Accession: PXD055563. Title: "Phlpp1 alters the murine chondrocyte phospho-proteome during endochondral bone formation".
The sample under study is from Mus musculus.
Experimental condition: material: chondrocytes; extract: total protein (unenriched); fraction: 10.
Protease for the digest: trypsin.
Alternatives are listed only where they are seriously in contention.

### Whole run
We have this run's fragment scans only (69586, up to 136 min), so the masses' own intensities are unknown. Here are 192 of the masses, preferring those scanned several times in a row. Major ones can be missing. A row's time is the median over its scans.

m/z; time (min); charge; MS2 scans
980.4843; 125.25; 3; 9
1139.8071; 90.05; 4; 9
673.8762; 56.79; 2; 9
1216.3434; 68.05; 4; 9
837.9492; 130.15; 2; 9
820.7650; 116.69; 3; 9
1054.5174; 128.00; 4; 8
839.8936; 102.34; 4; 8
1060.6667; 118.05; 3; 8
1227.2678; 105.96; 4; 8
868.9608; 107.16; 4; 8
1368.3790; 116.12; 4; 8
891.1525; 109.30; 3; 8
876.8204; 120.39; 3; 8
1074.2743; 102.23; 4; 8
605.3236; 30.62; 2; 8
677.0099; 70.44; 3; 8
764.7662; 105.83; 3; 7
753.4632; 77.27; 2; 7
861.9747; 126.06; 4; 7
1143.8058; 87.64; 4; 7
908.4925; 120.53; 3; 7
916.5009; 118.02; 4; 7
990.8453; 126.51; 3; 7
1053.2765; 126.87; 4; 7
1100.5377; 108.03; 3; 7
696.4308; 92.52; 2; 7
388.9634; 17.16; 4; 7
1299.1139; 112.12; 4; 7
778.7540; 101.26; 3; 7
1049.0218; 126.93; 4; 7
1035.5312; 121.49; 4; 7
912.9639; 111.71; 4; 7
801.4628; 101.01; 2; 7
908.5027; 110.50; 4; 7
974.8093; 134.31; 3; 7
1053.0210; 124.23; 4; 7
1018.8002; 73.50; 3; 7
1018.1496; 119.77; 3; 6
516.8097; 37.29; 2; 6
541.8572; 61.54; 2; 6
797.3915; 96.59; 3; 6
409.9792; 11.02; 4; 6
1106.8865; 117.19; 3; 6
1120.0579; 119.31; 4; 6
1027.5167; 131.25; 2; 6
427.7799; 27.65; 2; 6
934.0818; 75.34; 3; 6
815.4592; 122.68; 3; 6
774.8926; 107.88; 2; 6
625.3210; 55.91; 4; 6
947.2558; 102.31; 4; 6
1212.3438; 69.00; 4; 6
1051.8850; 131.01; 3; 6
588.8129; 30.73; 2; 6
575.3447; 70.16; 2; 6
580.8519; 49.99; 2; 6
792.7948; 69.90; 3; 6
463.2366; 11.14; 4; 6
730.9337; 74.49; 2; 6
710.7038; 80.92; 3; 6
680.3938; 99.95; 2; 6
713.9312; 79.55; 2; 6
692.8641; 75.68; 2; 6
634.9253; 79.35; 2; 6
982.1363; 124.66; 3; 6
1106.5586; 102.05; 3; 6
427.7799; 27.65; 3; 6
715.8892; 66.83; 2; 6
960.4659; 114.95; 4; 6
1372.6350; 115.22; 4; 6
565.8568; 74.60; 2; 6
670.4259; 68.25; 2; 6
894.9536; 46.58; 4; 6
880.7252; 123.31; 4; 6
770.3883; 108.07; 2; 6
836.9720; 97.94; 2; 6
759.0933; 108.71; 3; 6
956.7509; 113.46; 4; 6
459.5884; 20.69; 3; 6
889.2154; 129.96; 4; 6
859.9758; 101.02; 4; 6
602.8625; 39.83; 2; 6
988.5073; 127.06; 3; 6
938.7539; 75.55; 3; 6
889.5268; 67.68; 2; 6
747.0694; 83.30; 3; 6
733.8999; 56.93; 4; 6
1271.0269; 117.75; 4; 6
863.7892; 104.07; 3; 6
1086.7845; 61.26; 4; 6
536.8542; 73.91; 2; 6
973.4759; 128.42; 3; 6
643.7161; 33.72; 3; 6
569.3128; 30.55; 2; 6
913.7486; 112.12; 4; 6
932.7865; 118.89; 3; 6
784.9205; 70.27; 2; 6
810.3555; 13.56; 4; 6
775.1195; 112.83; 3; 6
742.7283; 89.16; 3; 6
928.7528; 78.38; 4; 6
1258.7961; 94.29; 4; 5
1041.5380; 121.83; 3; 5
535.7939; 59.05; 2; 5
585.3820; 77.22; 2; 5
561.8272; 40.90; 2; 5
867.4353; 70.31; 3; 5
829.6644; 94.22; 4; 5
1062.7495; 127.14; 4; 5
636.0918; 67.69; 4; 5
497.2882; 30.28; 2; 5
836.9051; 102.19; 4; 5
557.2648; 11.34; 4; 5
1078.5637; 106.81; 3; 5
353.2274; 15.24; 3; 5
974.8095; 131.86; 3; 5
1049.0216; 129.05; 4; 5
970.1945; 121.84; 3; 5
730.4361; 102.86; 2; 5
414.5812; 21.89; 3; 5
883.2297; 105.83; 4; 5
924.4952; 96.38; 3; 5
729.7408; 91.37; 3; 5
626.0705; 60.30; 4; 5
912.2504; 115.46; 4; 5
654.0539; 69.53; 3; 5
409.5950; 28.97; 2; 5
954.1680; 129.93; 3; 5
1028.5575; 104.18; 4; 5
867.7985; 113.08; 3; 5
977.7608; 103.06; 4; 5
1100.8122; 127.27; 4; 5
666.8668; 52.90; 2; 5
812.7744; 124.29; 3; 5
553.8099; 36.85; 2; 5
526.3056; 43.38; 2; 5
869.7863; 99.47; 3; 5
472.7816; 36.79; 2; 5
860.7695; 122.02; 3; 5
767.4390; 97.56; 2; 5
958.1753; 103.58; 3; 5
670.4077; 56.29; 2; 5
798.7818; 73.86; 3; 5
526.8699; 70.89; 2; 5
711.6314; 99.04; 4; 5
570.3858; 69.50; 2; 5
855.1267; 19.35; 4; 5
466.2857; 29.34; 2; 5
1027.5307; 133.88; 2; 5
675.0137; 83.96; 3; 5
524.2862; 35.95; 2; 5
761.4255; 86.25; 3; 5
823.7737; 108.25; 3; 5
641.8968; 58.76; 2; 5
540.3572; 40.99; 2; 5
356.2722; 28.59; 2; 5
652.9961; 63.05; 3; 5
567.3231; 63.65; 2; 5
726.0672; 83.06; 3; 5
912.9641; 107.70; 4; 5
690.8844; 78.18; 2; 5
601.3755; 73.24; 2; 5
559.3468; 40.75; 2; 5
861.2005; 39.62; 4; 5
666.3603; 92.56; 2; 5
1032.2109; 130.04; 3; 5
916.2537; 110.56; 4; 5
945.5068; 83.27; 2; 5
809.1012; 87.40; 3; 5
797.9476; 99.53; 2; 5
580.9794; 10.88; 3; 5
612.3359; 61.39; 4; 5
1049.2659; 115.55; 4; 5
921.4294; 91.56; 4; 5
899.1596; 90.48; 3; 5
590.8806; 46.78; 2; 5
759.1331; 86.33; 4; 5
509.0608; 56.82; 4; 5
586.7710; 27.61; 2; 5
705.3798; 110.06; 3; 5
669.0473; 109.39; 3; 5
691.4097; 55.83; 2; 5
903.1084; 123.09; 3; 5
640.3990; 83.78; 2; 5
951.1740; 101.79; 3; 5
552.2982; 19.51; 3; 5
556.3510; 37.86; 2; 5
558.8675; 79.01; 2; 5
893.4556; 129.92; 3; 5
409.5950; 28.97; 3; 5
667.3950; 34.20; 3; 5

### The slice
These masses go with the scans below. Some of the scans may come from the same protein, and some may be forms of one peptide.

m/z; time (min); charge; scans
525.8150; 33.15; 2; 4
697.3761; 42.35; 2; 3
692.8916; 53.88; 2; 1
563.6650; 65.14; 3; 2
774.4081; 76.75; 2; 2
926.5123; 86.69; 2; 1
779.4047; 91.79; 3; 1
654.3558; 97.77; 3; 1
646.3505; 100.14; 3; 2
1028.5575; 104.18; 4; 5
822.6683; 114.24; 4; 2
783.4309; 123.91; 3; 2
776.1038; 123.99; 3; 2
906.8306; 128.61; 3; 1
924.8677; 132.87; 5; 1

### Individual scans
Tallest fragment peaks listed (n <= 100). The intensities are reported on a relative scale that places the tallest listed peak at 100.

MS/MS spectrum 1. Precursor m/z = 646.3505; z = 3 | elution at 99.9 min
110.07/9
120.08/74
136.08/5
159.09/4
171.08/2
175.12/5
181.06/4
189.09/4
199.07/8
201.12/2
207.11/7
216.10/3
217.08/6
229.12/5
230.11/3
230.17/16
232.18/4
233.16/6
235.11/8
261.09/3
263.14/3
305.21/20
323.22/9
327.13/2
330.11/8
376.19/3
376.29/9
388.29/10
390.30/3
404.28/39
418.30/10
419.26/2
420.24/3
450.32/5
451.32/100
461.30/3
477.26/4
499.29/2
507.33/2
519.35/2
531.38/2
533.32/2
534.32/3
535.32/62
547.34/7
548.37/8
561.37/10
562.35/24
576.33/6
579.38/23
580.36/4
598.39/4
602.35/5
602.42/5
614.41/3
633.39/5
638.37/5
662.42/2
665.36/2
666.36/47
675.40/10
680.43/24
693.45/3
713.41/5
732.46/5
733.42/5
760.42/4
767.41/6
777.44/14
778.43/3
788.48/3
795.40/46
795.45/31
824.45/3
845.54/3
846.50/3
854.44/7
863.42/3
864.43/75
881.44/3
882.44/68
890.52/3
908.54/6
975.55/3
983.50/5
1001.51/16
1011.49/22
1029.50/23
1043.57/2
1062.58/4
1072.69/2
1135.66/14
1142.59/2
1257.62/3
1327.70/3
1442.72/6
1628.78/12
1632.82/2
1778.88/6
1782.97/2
Ion assignments:
451.32 y1
864.43 b5-H2O
120.08 imm F
882.44 b5
535.32 b2
666.36 b3
795.40 b4
404.28 b1
795.45 y4
562.35 y2-NH3
680.43 y3
1029.50 b6
579.38 y2
1011.49 b6-H2O
305.21 intact tag
1001.51 a6
777.44 y4-H2O
561.37 y2-H2O
376.29 a1
235.11 internal-SF
199.07 internal-ES-H2O
854.44 a5
207.11 internal-SF-CO
767.41 a4
908.54 y5
217.08 internal-ES
229.12 internal-ID
638.37 a3
189.09 internal-ES-CO
1257.62 b8
778.43 y4-NH3
261.09 internal-ME
890.52 y5-H2O
230.11 internal-TQ
376.19 internal-FID
662.42 y3-H2O
201.12 internal-ID-CO
507.33 a2
1142.59 b7
Suggested sequence: [TMTpro]-VMMESFIDTQK[TMTpro] [0.99]
From: DNA replication licensing factor MCM2 (Mcm2, P97310)

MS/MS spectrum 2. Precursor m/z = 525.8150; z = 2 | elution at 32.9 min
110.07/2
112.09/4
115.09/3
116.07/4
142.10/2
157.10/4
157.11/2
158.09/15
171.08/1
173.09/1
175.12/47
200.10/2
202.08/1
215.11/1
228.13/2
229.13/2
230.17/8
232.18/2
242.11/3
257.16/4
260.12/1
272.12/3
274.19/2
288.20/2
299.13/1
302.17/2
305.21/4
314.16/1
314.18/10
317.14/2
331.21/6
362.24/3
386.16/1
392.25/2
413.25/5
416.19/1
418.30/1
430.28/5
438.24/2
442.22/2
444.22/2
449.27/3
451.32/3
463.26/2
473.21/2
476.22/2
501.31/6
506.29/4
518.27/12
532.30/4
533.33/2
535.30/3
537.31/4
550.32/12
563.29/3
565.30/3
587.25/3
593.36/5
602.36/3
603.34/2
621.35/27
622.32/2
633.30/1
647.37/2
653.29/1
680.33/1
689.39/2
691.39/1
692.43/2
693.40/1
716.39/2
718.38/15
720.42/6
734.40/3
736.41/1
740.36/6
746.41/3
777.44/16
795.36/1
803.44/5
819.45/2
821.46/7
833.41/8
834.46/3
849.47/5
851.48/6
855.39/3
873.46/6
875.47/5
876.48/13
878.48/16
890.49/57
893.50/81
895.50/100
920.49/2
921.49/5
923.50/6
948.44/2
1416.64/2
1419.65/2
Ion assignments:
175.12 y1
621.35 b4
777.44 b6
158.09 y1-NH3
550.32 b3
314.18 y3-NH3
331.21 y3
720.42 b5
501.31 y5
593.36 a4
430.28 y4
413.25 y4-NH3
305.21 intact tag
532.30 b3-H2O
257.16 y2-NH3
112.09 imm R-NH3
602.36 y6
449.27 b2
242.11 internal-STA-H2O
362.24 b1
689.39 y7
274.19 y2
603.34 b4-H2O
692.43 a5
157.11 y1-H2O
228.13 internal-AVG
260.12 internal-STA
Suggested sequence: [TMTpro]-GSTAVGVR [0.99]
From: Proteasome subunit alpha type-7 (Psma7, Q9Z2U0)
Likely interfering peptide: [TMTpro]-LDNSAAR [z=2] - y5 518.27, b2 533.33, y6 633.30, b3 647.37, b4 734.40, b6 876.48

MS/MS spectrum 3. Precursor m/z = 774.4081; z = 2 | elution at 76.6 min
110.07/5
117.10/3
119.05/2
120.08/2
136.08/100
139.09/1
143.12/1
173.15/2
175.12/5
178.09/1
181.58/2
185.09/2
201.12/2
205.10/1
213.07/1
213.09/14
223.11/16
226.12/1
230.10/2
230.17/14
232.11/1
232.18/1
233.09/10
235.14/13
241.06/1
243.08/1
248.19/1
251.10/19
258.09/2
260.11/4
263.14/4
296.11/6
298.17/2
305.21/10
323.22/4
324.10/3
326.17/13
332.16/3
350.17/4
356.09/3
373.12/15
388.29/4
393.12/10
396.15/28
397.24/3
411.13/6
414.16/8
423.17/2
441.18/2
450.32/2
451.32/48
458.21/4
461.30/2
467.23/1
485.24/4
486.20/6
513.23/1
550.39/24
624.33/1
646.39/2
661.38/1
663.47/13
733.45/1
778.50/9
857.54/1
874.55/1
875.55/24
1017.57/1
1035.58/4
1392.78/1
Ion assignments:
136.08 imm Y
451.32 y1
396.15 b3-H2O
550.39 y2
875.55 y5
251.10 b2
223.11 a2
373.12 internal-C[Carbamidomethyl]PD
213.09 internal-PD
235.14 internal-YV-CO
326.17 internal-PDL
663.47 y3
233.09 b2-H2O
305.21 intact tag
778.50 y4
414.16 b3
486.20 internal-C[Carbamidomethyl]PDL
260.11 internal-VC[Carbamidomethyl]
1035.58 y6
263.14 internal-YV
485.24 a4
350.17 internal-SYV
332.16 internal-SYV-H2O
258.09 internal-C[Carbamidomethyl]P
423.17 internal-YVC[Carbamidomethyl]
185.09 internal-PD-CO
230.10 internal-C[Carbamidomethyl]P-CO
513.23 b4
857.54 y5-H2O
232.11 internal-VC[Carbamidomethyl]-CO
1017.57 y6-H2O
Suggested sequence: YSYVC[Carbamidomethyl]PDLVK[TMTpro] [0.99]
From: Actin-related protein 3 (Actr3, Q99JY9)

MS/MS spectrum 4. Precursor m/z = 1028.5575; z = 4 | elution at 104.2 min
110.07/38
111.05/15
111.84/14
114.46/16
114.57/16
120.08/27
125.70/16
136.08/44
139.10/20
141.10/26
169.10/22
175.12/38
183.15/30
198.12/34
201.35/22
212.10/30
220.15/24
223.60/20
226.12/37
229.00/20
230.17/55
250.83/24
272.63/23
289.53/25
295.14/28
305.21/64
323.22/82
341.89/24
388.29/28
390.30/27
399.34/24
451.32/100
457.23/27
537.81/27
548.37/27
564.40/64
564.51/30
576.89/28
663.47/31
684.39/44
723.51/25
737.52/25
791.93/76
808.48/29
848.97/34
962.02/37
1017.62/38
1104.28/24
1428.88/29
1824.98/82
Ion assignments:
451.32 y1
1824.98 b12
791.93 b10++
564.40 y2
305.21 intact tag
136.08 imm Y
684.39 b7++
1017.62 y6
663.47 y3
737.52 b1
Suggested sequence: [TMTpro]-K[TMTpro]DEGLTN[Deamidated]GGTLEPAMPNTYGVEPLPQEVLK[TMTpro] [0.80]
From: DNA replication licensing factor MCM2 (Mcm2, P97310), if the peptide is right

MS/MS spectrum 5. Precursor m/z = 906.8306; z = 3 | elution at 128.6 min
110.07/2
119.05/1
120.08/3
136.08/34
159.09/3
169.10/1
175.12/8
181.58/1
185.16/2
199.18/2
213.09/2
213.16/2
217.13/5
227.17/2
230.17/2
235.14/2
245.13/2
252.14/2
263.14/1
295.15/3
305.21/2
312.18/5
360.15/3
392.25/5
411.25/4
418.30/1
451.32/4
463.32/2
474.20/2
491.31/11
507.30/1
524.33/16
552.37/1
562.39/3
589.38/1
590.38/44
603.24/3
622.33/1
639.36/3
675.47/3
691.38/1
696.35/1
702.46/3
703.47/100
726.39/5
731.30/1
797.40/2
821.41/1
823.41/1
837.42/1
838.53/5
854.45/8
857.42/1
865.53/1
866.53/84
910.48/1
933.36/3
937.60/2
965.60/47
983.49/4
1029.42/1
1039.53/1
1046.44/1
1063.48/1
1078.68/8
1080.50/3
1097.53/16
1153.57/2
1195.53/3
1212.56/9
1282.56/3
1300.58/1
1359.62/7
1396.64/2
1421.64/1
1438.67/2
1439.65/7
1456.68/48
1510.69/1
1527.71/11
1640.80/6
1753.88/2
Ion assignments:
703.47 b4
866.53 b5
1456.68 y12
965.60 b6
590.38 b3
136.08 imm Y
524.33 y4
1097.53 y9
1527.71 y13
491.31 b2
1212.56 y10
175.12 y1
1078.68 b7
854.45 y7
1439.65 y12-NH3
1359.62 y11
1640.80 y14
838.53 a5
726.39 y6
312.18 y2
392.25 b1
217.13 internal-PF-CO
983.49 y8
411.25 y3
360.15 internal-PFD
120.08 imm F
562.39 a3
1195.53 y10-NH3
1080.50 y9-NH3
603.24 internal-PFDNE
295.15 y2-NH3
675.47 a4
639.36 y5
1753.88 y15
110.07 imm H
463.32 a2
474.20 internal-PFDN
937.60 a6
227.17 internal-IL
305.21 intact tag
199.18 internal-IL-CO
185.16 internal-VL-CO
235.14 internal-YV-CO
1438.67 y12-H2O
213.16 internal-VL
245.13 internal-PF
622.33 y5-NH3
263.14 internal-YV
837.42 y7-NH3
1510.69 y13-NH3
731.30 internal-PFDNEQ
507.30 y4-NH3
169.10 internal-AP
Suggested sequence: [TMTpro]-SVVLYVILAPFDNEQSDLVHR [0.99]
From: 26S proteasome non-ATPase regulatory subunit 12 (Psmd12, Q9D8W5)

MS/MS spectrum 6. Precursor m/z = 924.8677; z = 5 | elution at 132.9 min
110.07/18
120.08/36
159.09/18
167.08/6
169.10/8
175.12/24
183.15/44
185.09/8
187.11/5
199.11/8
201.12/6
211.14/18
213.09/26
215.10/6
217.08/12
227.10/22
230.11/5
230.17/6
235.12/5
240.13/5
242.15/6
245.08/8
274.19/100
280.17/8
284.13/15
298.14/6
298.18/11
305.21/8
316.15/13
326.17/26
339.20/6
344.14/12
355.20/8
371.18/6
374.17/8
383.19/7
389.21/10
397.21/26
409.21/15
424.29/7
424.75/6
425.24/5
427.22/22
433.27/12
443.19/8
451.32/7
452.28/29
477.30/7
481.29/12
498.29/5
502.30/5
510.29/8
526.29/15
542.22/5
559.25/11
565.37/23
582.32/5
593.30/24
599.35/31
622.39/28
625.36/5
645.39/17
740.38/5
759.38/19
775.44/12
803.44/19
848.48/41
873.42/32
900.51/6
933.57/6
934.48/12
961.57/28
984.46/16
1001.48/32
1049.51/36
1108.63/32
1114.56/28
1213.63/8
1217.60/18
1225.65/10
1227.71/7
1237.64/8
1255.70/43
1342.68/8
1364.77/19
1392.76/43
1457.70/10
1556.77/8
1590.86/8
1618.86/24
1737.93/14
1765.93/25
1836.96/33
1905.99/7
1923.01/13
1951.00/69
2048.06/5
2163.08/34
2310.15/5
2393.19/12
Ion assignments:
274.19 y2
1951.00 b14
183.15 internal-PI-CO
1392.76 b9
1255.70 b8
848.48 b5
120.08 imm F
2163.08 b16
1836.96 b13
1108.63 b7
1001.48 y8
873.42 y7
599.35 y5
452.28 b1
622.39 b3
1114.56 y9
961.57 b6
213.09 internal-PD
397.21 internal-LGPE
326.17 internal-PID
1765.93 b12
175.12 y1
1618.86 b11
565.37 b2
427.22 internal-PISE
227.10 internal-PE
759.38 y6
1364.77 a9
110.07 imm H
211.14 internal-PI
984.46 y8-NH3
284.13 internal-GPE
526.29 internal-PISEV
1737.93 a12
1923.01 a14
316.15 internal-SEV
2393.19 b18-H2O
217.08 internal-SE
344.14 internal-VDE
559.25 internal-PEFAN
298.18 internal-PIS
1457.70 y12
389.21 y3
1556.77 y13
199.11 internal-PE-CO
1590.86 a11
1342.68 y11
374.17 internal-PEF
245.08 internal-DE
185.09 internal-PD-CO
305.21 intact tag
1213.63 y10
280.17 internal-PIS-H2O
1227.71 a8
424.29 a1
933.57 a6
201.12 internal-IS
339.20 internal-QPI
298.14 internal-SEV-H2O
215.10 internal-VD
242.15 internal-IQ
425.24 internal-PIDV
2310.15 b17
582.32 y5-NH3
625.36 internal-PISEVV
2048.06 b15
235.12 internal-HP
230.11 internal-TQ
187.11 internal-VD-CO
502.30 y4
Suggested sequence: [TMTpro]-FLGPEIFFHPEFANPDFTQPISEVVDEVIQNC[Carbamidomethyl]PIDVR [0.99]
From: Actin-related protein 3 (Actr3, Q99JY9)

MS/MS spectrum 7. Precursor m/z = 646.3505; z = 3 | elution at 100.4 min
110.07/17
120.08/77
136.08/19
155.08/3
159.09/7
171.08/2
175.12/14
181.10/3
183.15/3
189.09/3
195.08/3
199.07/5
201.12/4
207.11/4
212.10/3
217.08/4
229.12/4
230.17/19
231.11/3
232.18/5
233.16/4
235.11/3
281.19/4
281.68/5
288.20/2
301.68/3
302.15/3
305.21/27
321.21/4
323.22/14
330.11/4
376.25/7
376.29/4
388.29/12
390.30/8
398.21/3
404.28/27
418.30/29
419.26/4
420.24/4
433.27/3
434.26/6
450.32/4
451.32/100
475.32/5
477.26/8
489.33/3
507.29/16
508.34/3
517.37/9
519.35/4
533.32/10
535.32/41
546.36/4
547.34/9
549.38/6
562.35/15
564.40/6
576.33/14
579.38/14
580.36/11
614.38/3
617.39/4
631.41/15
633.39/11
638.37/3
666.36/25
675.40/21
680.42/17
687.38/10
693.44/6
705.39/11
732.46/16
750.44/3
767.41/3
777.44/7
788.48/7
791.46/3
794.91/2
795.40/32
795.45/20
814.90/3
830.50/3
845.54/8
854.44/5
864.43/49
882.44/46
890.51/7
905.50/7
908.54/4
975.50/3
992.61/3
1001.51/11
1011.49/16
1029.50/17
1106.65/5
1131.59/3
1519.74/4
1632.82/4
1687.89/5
The same precursor as scan 1. Recurring here: scan 1's b4, b5, b6, y1, y2, y3, y4 and y5.
Ion assignments:
451.32 y1
120.08 imm F
864.43 b5-H2O
882.44 b5
535.32 b2
795.40 b4
305.21 intact tag
404.28 b1
666.36 b3
795.45 y4
1029.50 b6
680.42 y3
1011.49 b6-H2O
562.35 y2-NH3
579.38 y2
1001.51 a6
777.44 y4-H2O
199.07 internal-ES-H2O
854.44 a5
281.68 y2-NH3++
376.29 a1
201.12 internal-ID-CO
207.11 internal-SF-CO
908.54 y5
229.12 internal-ID
217.08 internal-ES
235.11 internal-SF
767.41 a4
638.37 a3
189.09 internal-ES-CO
Suggested sequence: [TMTpro]-VMMESFIDTQK[TMTpro] [0.99]
From: DNA replication licensing factor MCM2 (Mcm2, P97310)

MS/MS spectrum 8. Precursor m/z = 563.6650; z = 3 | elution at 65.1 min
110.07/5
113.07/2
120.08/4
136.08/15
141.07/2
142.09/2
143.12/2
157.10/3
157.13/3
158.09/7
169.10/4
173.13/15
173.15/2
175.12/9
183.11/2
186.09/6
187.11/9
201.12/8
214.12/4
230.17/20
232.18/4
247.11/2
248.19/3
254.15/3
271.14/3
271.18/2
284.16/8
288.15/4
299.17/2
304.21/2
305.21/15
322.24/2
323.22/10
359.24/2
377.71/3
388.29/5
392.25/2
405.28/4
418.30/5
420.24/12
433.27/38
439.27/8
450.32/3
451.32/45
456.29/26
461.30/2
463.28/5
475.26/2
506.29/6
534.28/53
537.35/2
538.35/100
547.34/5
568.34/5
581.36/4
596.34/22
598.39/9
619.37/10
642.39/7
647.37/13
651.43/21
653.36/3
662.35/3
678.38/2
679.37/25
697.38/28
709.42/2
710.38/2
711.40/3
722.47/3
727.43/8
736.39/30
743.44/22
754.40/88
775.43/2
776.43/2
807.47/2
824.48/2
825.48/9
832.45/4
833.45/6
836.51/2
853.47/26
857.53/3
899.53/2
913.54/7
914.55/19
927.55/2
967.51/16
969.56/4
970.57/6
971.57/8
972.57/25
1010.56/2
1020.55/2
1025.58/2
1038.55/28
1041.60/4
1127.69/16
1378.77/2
Ion assignments:
538.35 y2
754.40 b4
451.32 y1
433.27 b1
736.39 b4-H2O
697.38 b3
1038.55 b7
853.47 b5
679.37 b3-H2O
596.34 b2
651.43 y3
967.51 b6
173.13 internal-IS-CO
136.08 imm Y
305.21 intact tag
825.48 a5
201.12 internal-IS
158.09 internal-NA-CO
186.09 internal-NA
568.34 a2
214.12 internal-VN
405.28 a1
157.10 internal-GV
722.47 y4
271.14 internal-GVN
836.51 y5
299.17 internal-NAI
1010.56 a7
1020.55 b7-H2O
183.11 internal-IS-H2O
Suggested sequence: [TMTpro]-QYTGVNAISK[TMTpro] [0.99]
From: Actin-related protein 3 (Actr3, Q99JY9)

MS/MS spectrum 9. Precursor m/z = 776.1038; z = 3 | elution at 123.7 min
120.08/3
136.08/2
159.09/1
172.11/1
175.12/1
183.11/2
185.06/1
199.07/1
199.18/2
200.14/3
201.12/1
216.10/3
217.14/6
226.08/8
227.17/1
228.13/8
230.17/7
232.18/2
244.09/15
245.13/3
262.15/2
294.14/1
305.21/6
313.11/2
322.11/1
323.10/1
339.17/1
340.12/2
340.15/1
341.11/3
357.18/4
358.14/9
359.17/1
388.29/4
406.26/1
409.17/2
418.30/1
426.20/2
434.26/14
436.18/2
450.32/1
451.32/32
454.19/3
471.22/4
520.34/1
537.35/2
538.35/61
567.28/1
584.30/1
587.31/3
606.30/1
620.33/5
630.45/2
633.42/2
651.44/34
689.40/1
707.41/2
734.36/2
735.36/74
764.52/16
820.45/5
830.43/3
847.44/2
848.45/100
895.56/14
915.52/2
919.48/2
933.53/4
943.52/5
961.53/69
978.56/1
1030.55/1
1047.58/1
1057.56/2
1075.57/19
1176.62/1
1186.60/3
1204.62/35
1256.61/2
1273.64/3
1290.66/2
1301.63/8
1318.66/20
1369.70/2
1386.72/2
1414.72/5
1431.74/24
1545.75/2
Ion assignments:
848.45 b4
735.36 b3
961.53 b5
538.35 y2
1204.62 b7
651.44 y3
451.32 y1
1431.74 b9
1318.66 b8
1075.57 b6
764.52 y4
244.09 internal-NE
895.56 y5
434.26 b1
358.14 internal-NEN
1301.63 b8-NH3
226.08 internal-NE-H2O
228.13 internal-LN
305.21 intact tag
217.14 internal-IM-CO
1414.72 b9-NH3
620.33 b2
943.52 b5-H2O
820.45 a4
933.53 a5
357.18 internal-LNE
471.22 internal-LNEN
216.10 internal-NE-CO
245.13 internal-IM
200.14 internal-LN-CO
830.43 b4-H2O
1186.60 b7-H2O
340.12 internal-NEN-H2O
199.18 internal-LL-CO
1290.66 a8
1057.56 b6-H2O
1545.75 b10-NH3
633.42 y3-H2O
183.11 internal-LS-H2O
1047.58 a6
406.26 a1
201.12 internal-LS
227.17 internal-LL
1176.62 a7
520.34 y2-H2O
339.17 internal-LNE-H2O
359.17 internal-NIM
159.09 imm W
Suggested sequence: [TMTpro]-EWDLLNENIMLLSK[TMTpro] [0.99]
From: 26S proteasome non-ATPase regulatory subunit 12 (Psmd12, Q9D8W5)

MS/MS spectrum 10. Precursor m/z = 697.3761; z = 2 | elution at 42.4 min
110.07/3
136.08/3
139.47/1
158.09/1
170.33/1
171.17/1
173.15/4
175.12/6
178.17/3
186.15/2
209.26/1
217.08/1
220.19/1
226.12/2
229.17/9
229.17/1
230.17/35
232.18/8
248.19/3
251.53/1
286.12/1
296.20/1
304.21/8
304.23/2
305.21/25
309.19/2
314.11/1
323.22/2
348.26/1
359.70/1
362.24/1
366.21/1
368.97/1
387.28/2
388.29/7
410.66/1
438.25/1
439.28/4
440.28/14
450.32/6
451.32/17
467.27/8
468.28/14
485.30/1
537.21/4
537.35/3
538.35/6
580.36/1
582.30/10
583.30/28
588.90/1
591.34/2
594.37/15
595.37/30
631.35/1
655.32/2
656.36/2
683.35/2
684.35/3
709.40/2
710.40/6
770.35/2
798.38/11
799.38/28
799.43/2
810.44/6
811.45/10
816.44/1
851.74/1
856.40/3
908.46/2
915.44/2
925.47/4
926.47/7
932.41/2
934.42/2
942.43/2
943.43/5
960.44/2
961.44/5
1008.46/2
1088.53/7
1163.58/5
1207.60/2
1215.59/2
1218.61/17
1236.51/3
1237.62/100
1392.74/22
Ion assignments:
595.37 y3
799.38 b4
583.30 b2
305.21 intact tag
451.32 y1
468.28 b1
440.28 a1
811.45 y5
926.47 y6
710.40 y4
538.35 y2
943.43 b6
856.40 b5
136.08 imm Y
684.35 b3
915.44 a6
908.46 y6-H2O
656.36 a3
Suggested sequence: [TMTpro]-YDTDGSK[TMTpro] [0.99]
From: Actin-related protein 3 (Actr3, Q99JY9)

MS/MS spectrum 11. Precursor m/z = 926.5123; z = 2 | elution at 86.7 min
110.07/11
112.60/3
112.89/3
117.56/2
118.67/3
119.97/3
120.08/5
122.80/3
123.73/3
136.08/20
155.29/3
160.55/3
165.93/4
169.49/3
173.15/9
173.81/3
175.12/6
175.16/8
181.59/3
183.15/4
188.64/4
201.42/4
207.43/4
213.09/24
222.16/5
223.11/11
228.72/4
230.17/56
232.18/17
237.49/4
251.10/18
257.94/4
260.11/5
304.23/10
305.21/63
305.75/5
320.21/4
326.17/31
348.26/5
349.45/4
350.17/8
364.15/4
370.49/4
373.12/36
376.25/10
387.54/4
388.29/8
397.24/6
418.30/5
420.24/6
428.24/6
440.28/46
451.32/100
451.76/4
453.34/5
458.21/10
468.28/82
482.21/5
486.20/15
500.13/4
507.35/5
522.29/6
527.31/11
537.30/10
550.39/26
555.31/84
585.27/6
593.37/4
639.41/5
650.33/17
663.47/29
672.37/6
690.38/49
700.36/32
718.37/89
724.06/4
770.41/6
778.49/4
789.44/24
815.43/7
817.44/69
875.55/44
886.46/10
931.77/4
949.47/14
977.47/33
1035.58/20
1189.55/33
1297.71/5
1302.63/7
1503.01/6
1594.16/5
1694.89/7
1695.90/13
Against scan 3, the neutral mass is about 304.21 Da heavier. Recurring here: scan 3's y1, y2, y3, y4, y5 and y6. Shifted by that mass: scan 3's b2 to 555.31, b3 to 718.37, b4 to 817.44.
Ion assignments:
451.32 y1
718.37 b3
555.31 b2
468.28 b1
817.44 b4
305.21 intact tag
690.38 a3
440.28 a1
875.55 y5
373.12 internal-C[Carbamidomethyl]PD
977.47 b5
1189.55 b7
700.36 b3-H2O
326.17 internal-PDL
663.47 y3
550.39 y2
789.44 a4
213.09 internal-PD
1035.58 y6
136.08 imm Y
251.10 internal-SY
486.20 internal-C[Carbamidomethyl]PDL
949.47 a5
527.31 a2
223.11 internal-SY-CO
537.30 b2-H2O
350.17 internal-SYV
1302.63 b8
260.11 internal-VC[Carbamidomethyl]
1297.71 y8
778.49 y4
Suggested sequence: [TMTpro]-YSYVC[Carbamidomethyl]PDLVK[TMTpro] [0.99]
From: Actin-related protein 3 (Actr3, Q99JY9)

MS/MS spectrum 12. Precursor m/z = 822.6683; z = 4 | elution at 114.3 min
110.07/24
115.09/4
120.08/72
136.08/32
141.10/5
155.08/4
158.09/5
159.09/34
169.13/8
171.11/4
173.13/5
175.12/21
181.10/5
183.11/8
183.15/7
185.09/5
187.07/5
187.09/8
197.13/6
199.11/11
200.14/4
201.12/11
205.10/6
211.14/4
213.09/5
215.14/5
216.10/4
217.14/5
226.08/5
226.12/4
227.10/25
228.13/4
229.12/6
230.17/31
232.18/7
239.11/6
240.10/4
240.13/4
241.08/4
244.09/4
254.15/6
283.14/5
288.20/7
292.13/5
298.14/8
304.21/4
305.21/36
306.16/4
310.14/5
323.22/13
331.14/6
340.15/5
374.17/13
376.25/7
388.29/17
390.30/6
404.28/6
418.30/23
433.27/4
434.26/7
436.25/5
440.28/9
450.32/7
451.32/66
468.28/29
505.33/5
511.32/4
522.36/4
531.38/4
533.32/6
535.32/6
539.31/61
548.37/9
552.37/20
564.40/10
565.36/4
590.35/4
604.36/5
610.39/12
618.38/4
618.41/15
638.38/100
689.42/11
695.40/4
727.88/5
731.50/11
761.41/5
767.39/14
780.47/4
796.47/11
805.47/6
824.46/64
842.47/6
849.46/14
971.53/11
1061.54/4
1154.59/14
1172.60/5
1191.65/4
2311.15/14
Ion assignments:
638.38 b3
120.08 imm F
451.32 y1
824.46 b4
539.31 b2
305.21 intact tag
159.09 imm W
136.08 imm Y
468.28 b1
227.10 internal-PE
110.07 imm H
552.37 y2
849.46 y4
1154.59 b8-H2O
374.17 internal-PEF
610.39 a3
199.11 internal-TP
971.53 b5
796.47 a4
689.42 y3
440.28 a1
205.10 internal-FG
239.11 internal-HT
1172.60 b8
292.13 internal-YQ
181.10 internal-TP-H2O
200.14 internal-QV-CO
228.13 internal-QV
171.11 internal-AV
511.32 a2
Suggested sequence: [TMTpro]-YAVWFGGSMLASTPEFYQVC[Carbamidomethyl]HTK[TMTpro] [0.75]; else [TMTpro]-YAVWFGGSM[Oxidation]LASTPEFFQVC[Carbamidomethyl]HTK[TMTpro] [0.15]
More than one sequence is compatible with the scan.
From: Actin-related protein 3 (Actr3, Q99JY9), if the peptide is right

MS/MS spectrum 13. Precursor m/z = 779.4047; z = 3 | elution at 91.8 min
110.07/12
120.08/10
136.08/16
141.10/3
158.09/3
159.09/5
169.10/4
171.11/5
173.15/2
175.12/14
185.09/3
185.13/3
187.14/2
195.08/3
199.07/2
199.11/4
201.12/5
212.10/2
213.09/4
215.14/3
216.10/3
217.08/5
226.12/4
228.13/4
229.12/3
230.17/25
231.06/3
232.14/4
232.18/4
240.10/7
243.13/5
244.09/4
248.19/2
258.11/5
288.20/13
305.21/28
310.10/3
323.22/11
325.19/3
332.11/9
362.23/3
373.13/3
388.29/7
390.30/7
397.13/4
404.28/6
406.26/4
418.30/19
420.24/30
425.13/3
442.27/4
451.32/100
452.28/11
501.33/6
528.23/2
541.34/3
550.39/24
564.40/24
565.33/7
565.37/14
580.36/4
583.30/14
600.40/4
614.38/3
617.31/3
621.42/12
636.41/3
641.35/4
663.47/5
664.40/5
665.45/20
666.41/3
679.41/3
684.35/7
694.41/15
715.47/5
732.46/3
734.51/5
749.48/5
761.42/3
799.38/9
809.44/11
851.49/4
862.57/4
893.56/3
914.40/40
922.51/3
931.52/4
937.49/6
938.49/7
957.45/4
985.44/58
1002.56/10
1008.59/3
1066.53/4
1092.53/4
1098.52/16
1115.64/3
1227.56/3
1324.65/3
Ion assignments:
451.32 y1
985.44 b6
914.40 b5
420.24 b1
305.21 intact tag
564.40 y2
665.45 y3
1098.52 b7
136.08 imm Y
583.30 b2
332.11 internal-TDD
799.38 b4
684.35 b3
957.45 a6
1227.56 b8
1008.59 y6
893.56 y5
Suggested sequence: [TMTpro]-N[Deamidated]YTDDAIETDDLTIK[TMTpro] [0.99]
From: Proteasome subunit alpha type-7 (Psma7, Q9Z2U0)

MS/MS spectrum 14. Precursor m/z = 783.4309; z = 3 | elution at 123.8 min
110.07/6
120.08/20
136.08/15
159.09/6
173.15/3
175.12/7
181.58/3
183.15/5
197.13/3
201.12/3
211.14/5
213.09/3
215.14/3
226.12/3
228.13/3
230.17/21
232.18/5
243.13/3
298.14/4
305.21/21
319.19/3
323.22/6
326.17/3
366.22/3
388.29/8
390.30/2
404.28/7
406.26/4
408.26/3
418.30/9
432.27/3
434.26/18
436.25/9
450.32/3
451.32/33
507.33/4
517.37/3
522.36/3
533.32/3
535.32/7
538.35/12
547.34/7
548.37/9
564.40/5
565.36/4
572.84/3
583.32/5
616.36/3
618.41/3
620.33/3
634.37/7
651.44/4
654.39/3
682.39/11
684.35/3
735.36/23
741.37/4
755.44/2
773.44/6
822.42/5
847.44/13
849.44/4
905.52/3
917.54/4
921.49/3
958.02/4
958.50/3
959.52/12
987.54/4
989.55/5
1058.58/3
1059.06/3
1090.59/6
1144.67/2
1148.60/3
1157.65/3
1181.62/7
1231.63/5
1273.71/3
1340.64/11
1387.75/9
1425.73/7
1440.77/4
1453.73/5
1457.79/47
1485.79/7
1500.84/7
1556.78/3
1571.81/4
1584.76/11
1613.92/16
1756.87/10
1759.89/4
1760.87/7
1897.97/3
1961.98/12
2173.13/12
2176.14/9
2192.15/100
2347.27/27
Ion assignments: none made
Suggested sequence: none found

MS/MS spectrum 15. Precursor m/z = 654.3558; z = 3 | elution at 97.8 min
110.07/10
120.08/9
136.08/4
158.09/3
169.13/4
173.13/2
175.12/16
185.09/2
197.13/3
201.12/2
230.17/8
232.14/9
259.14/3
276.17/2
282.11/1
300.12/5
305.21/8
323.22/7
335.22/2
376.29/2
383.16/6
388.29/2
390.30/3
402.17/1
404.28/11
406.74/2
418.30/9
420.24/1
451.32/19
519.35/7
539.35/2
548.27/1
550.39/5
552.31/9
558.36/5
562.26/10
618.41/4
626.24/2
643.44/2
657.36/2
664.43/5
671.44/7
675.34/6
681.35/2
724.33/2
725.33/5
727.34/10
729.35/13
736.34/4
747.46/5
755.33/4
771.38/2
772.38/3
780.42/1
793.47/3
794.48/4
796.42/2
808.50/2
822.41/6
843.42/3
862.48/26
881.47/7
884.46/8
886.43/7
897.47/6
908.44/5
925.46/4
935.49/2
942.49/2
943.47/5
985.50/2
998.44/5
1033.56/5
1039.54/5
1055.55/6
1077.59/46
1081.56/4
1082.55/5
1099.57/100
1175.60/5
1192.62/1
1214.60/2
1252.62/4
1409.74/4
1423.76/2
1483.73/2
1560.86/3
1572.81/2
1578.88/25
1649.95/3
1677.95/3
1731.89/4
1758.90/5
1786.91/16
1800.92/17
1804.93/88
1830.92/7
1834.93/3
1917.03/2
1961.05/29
Ion assignments:
1077.59 y9
1961.05 parent
175.12 y1
552.31 y4
418.30 b1
305.21 intact tag
884.46 b5
881.47 y7
519.35 b2
747.46 b4
1409.74 b10
136.08 imm Y
618.41 b3
158.09 y1-NH3
772.38 y13++
390.30 a1
259.14 y2-NH3
1214.60 y10
681.35 y5
1572.81 b11
276.17 y2
780.42 y6
Suggested sequence: [TMTpro]-LTVEDPVTVEYITR and a sodium ion in place of a proton (+21.982 Da), position not fixed by the fragments [0.90]
From: Proteasome subunit alpha type-7 (Psma7, Q9Z2U0) (or a close relative)

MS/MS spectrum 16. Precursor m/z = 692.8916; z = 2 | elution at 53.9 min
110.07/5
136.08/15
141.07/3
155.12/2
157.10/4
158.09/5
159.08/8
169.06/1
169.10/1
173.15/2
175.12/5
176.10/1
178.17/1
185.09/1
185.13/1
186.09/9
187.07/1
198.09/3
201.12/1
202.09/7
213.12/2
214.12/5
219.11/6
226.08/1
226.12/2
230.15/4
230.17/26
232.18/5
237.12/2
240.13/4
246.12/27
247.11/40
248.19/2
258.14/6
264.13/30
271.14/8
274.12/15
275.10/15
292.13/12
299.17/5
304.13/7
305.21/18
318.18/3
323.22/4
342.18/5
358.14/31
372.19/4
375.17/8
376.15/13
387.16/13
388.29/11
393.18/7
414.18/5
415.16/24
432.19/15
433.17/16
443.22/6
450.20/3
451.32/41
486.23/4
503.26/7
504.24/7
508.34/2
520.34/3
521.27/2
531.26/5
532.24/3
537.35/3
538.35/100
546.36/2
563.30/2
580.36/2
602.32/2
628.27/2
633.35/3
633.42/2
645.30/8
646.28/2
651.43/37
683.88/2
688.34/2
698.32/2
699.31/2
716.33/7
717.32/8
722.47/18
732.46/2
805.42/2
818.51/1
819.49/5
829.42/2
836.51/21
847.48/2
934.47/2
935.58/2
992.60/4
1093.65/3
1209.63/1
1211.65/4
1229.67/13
Against scan 8, the neutral mass is about 304.20 Da lighter. Recurring here: that scan's y1, y2, y3, y4 and y5. Shifted by that mass: scan 8's b2 to 292.13, b3 to 393.18, b4 to 450.20.
Ion assignments:
538.35 y2
451.32 y1
651.43 y3
264.13 a2
836.51 y5
305.21 intact tag
722.47 y4
433.17 b4-NH3
432.19 b4-H2O
274.12 b2-H2O
136.08 imm Y
275.10 b2-NH3
376.15 b3-NH3
292.13 b2
186.09 internal-NA
159.08 internal-TG
717.32 b7-NH3
271.14 internal-GVN
645.30 b6-H2O
375.17 b3-H2O
393.18 b3
716.33 b7-H2O
258.14 internal-TGV
214.12 internal-VN
158.09 internal-NA-CO
342.18 internal-GVNA
299.17 internal-NAI
531.26 b5-H2O
819.49 y5-NH3
992.60 y7
240.13 internal-TGV-H2O
372.19 internal-TGVN
157.10 internal-GV
1093.65 y8
532.24 b5-NH3
450.20 b4
520.34 y2-H2O
141.07 internal-TG-H2O
934.47 b9
683.88 parent-H2O++
646.28 b6-NH3
829.42 b8-H2O
935.58 y6
633.42 y3-H2O
201.12 internal-IS
185.13 internal-AI
818.51 y5-H2O
Suggested sequence: QYTGVNAISK[TMTpro] [0.99]
From: Actin-related protein 3 (Actr3, Q99JY9)

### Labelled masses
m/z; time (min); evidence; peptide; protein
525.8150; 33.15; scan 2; [TMTpro]-GSTAVGVR; Psma7
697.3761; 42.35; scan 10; [TMTpro]-YDTDGSK[TMTpro]; Actr3
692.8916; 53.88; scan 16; QYTGVNAISK[TMTpro]; Actr3
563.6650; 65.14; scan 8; [TMTpro]-QYTGVNAISK[TMTpro]; Actr3
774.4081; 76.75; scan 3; YSYVC[Carbamidomethyl]PDLVK[TMTpro]; Actr3
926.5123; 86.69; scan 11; [TMTpro]-YSYVC[Carbamidomethyl]PDLVK[TMTpro]; Actr3
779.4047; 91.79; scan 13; [TMTpro]-N[Deamidated]YTDDAIETDDLTIK[TMTpro]; Psma7
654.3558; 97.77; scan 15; [TMTpro]-LTVEDPVTVEYITR with a sodium ion in place of a proton (+21.982 Da) (unlocalised); Psma7 (or a close relative)
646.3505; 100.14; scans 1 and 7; [TMTpro]-VMMESFIDTQK[TMTpro]; Mcm2
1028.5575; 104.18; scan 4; [TMTpro]-K[TMTpro]DEGLTN[Deamidated]GGTLEPAMPNTYGVEPLPQEVLK[TMTpro] (uncertain); Mcm2, if the peptide is right
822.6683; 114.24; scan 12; [TMTpro]-YAVWFGGSMLASTPEFYQVC[Carbamidomethyl]HTK[TMTpro] (uncertain); Actr3, if the peptide is right
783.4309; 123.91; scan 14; unlabelled; -
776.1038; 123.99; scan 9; [TMTpro]-EWDLLNENIMLLSK[TMTpro]; Psmd12
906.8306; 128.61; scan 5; [TMTpro]-SVVLYVILAPFDNEQSDLVHR; Psmd12
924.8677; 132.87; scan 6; [TMTpro]-FLGPEIFFHPEFANPDFTQPISEVVDEVIQNC[Carbamidomethyl]PIDVR; Actr3

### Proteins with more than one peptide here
- Scans 2, 13 and 15: 3 peptides of Proteasome subunit alpha type-7 (Psma7, Q9Z2U0). These scans cover residues 29-36, 96-109 and 175-189 of its 248 residues. 1 of the peptides could also come from a close relative.
- Scans 3, 6, 8, 10, 11 and 16: 4 peptides of Actin-related protein 3 (Actr3, Q99JY9). These scans cover residues 231-240, 245-251, 255-264 and 276-312 of its 418 residues. Scan 12 may belong here too.
- Scans 5 and 9: 2 peptides of 26S proteasome non-ATPase regulatory subunit 12 (Psmd12, Q9D8W5). These scans cover residues 79-92 and 269-289 of its 456 residues.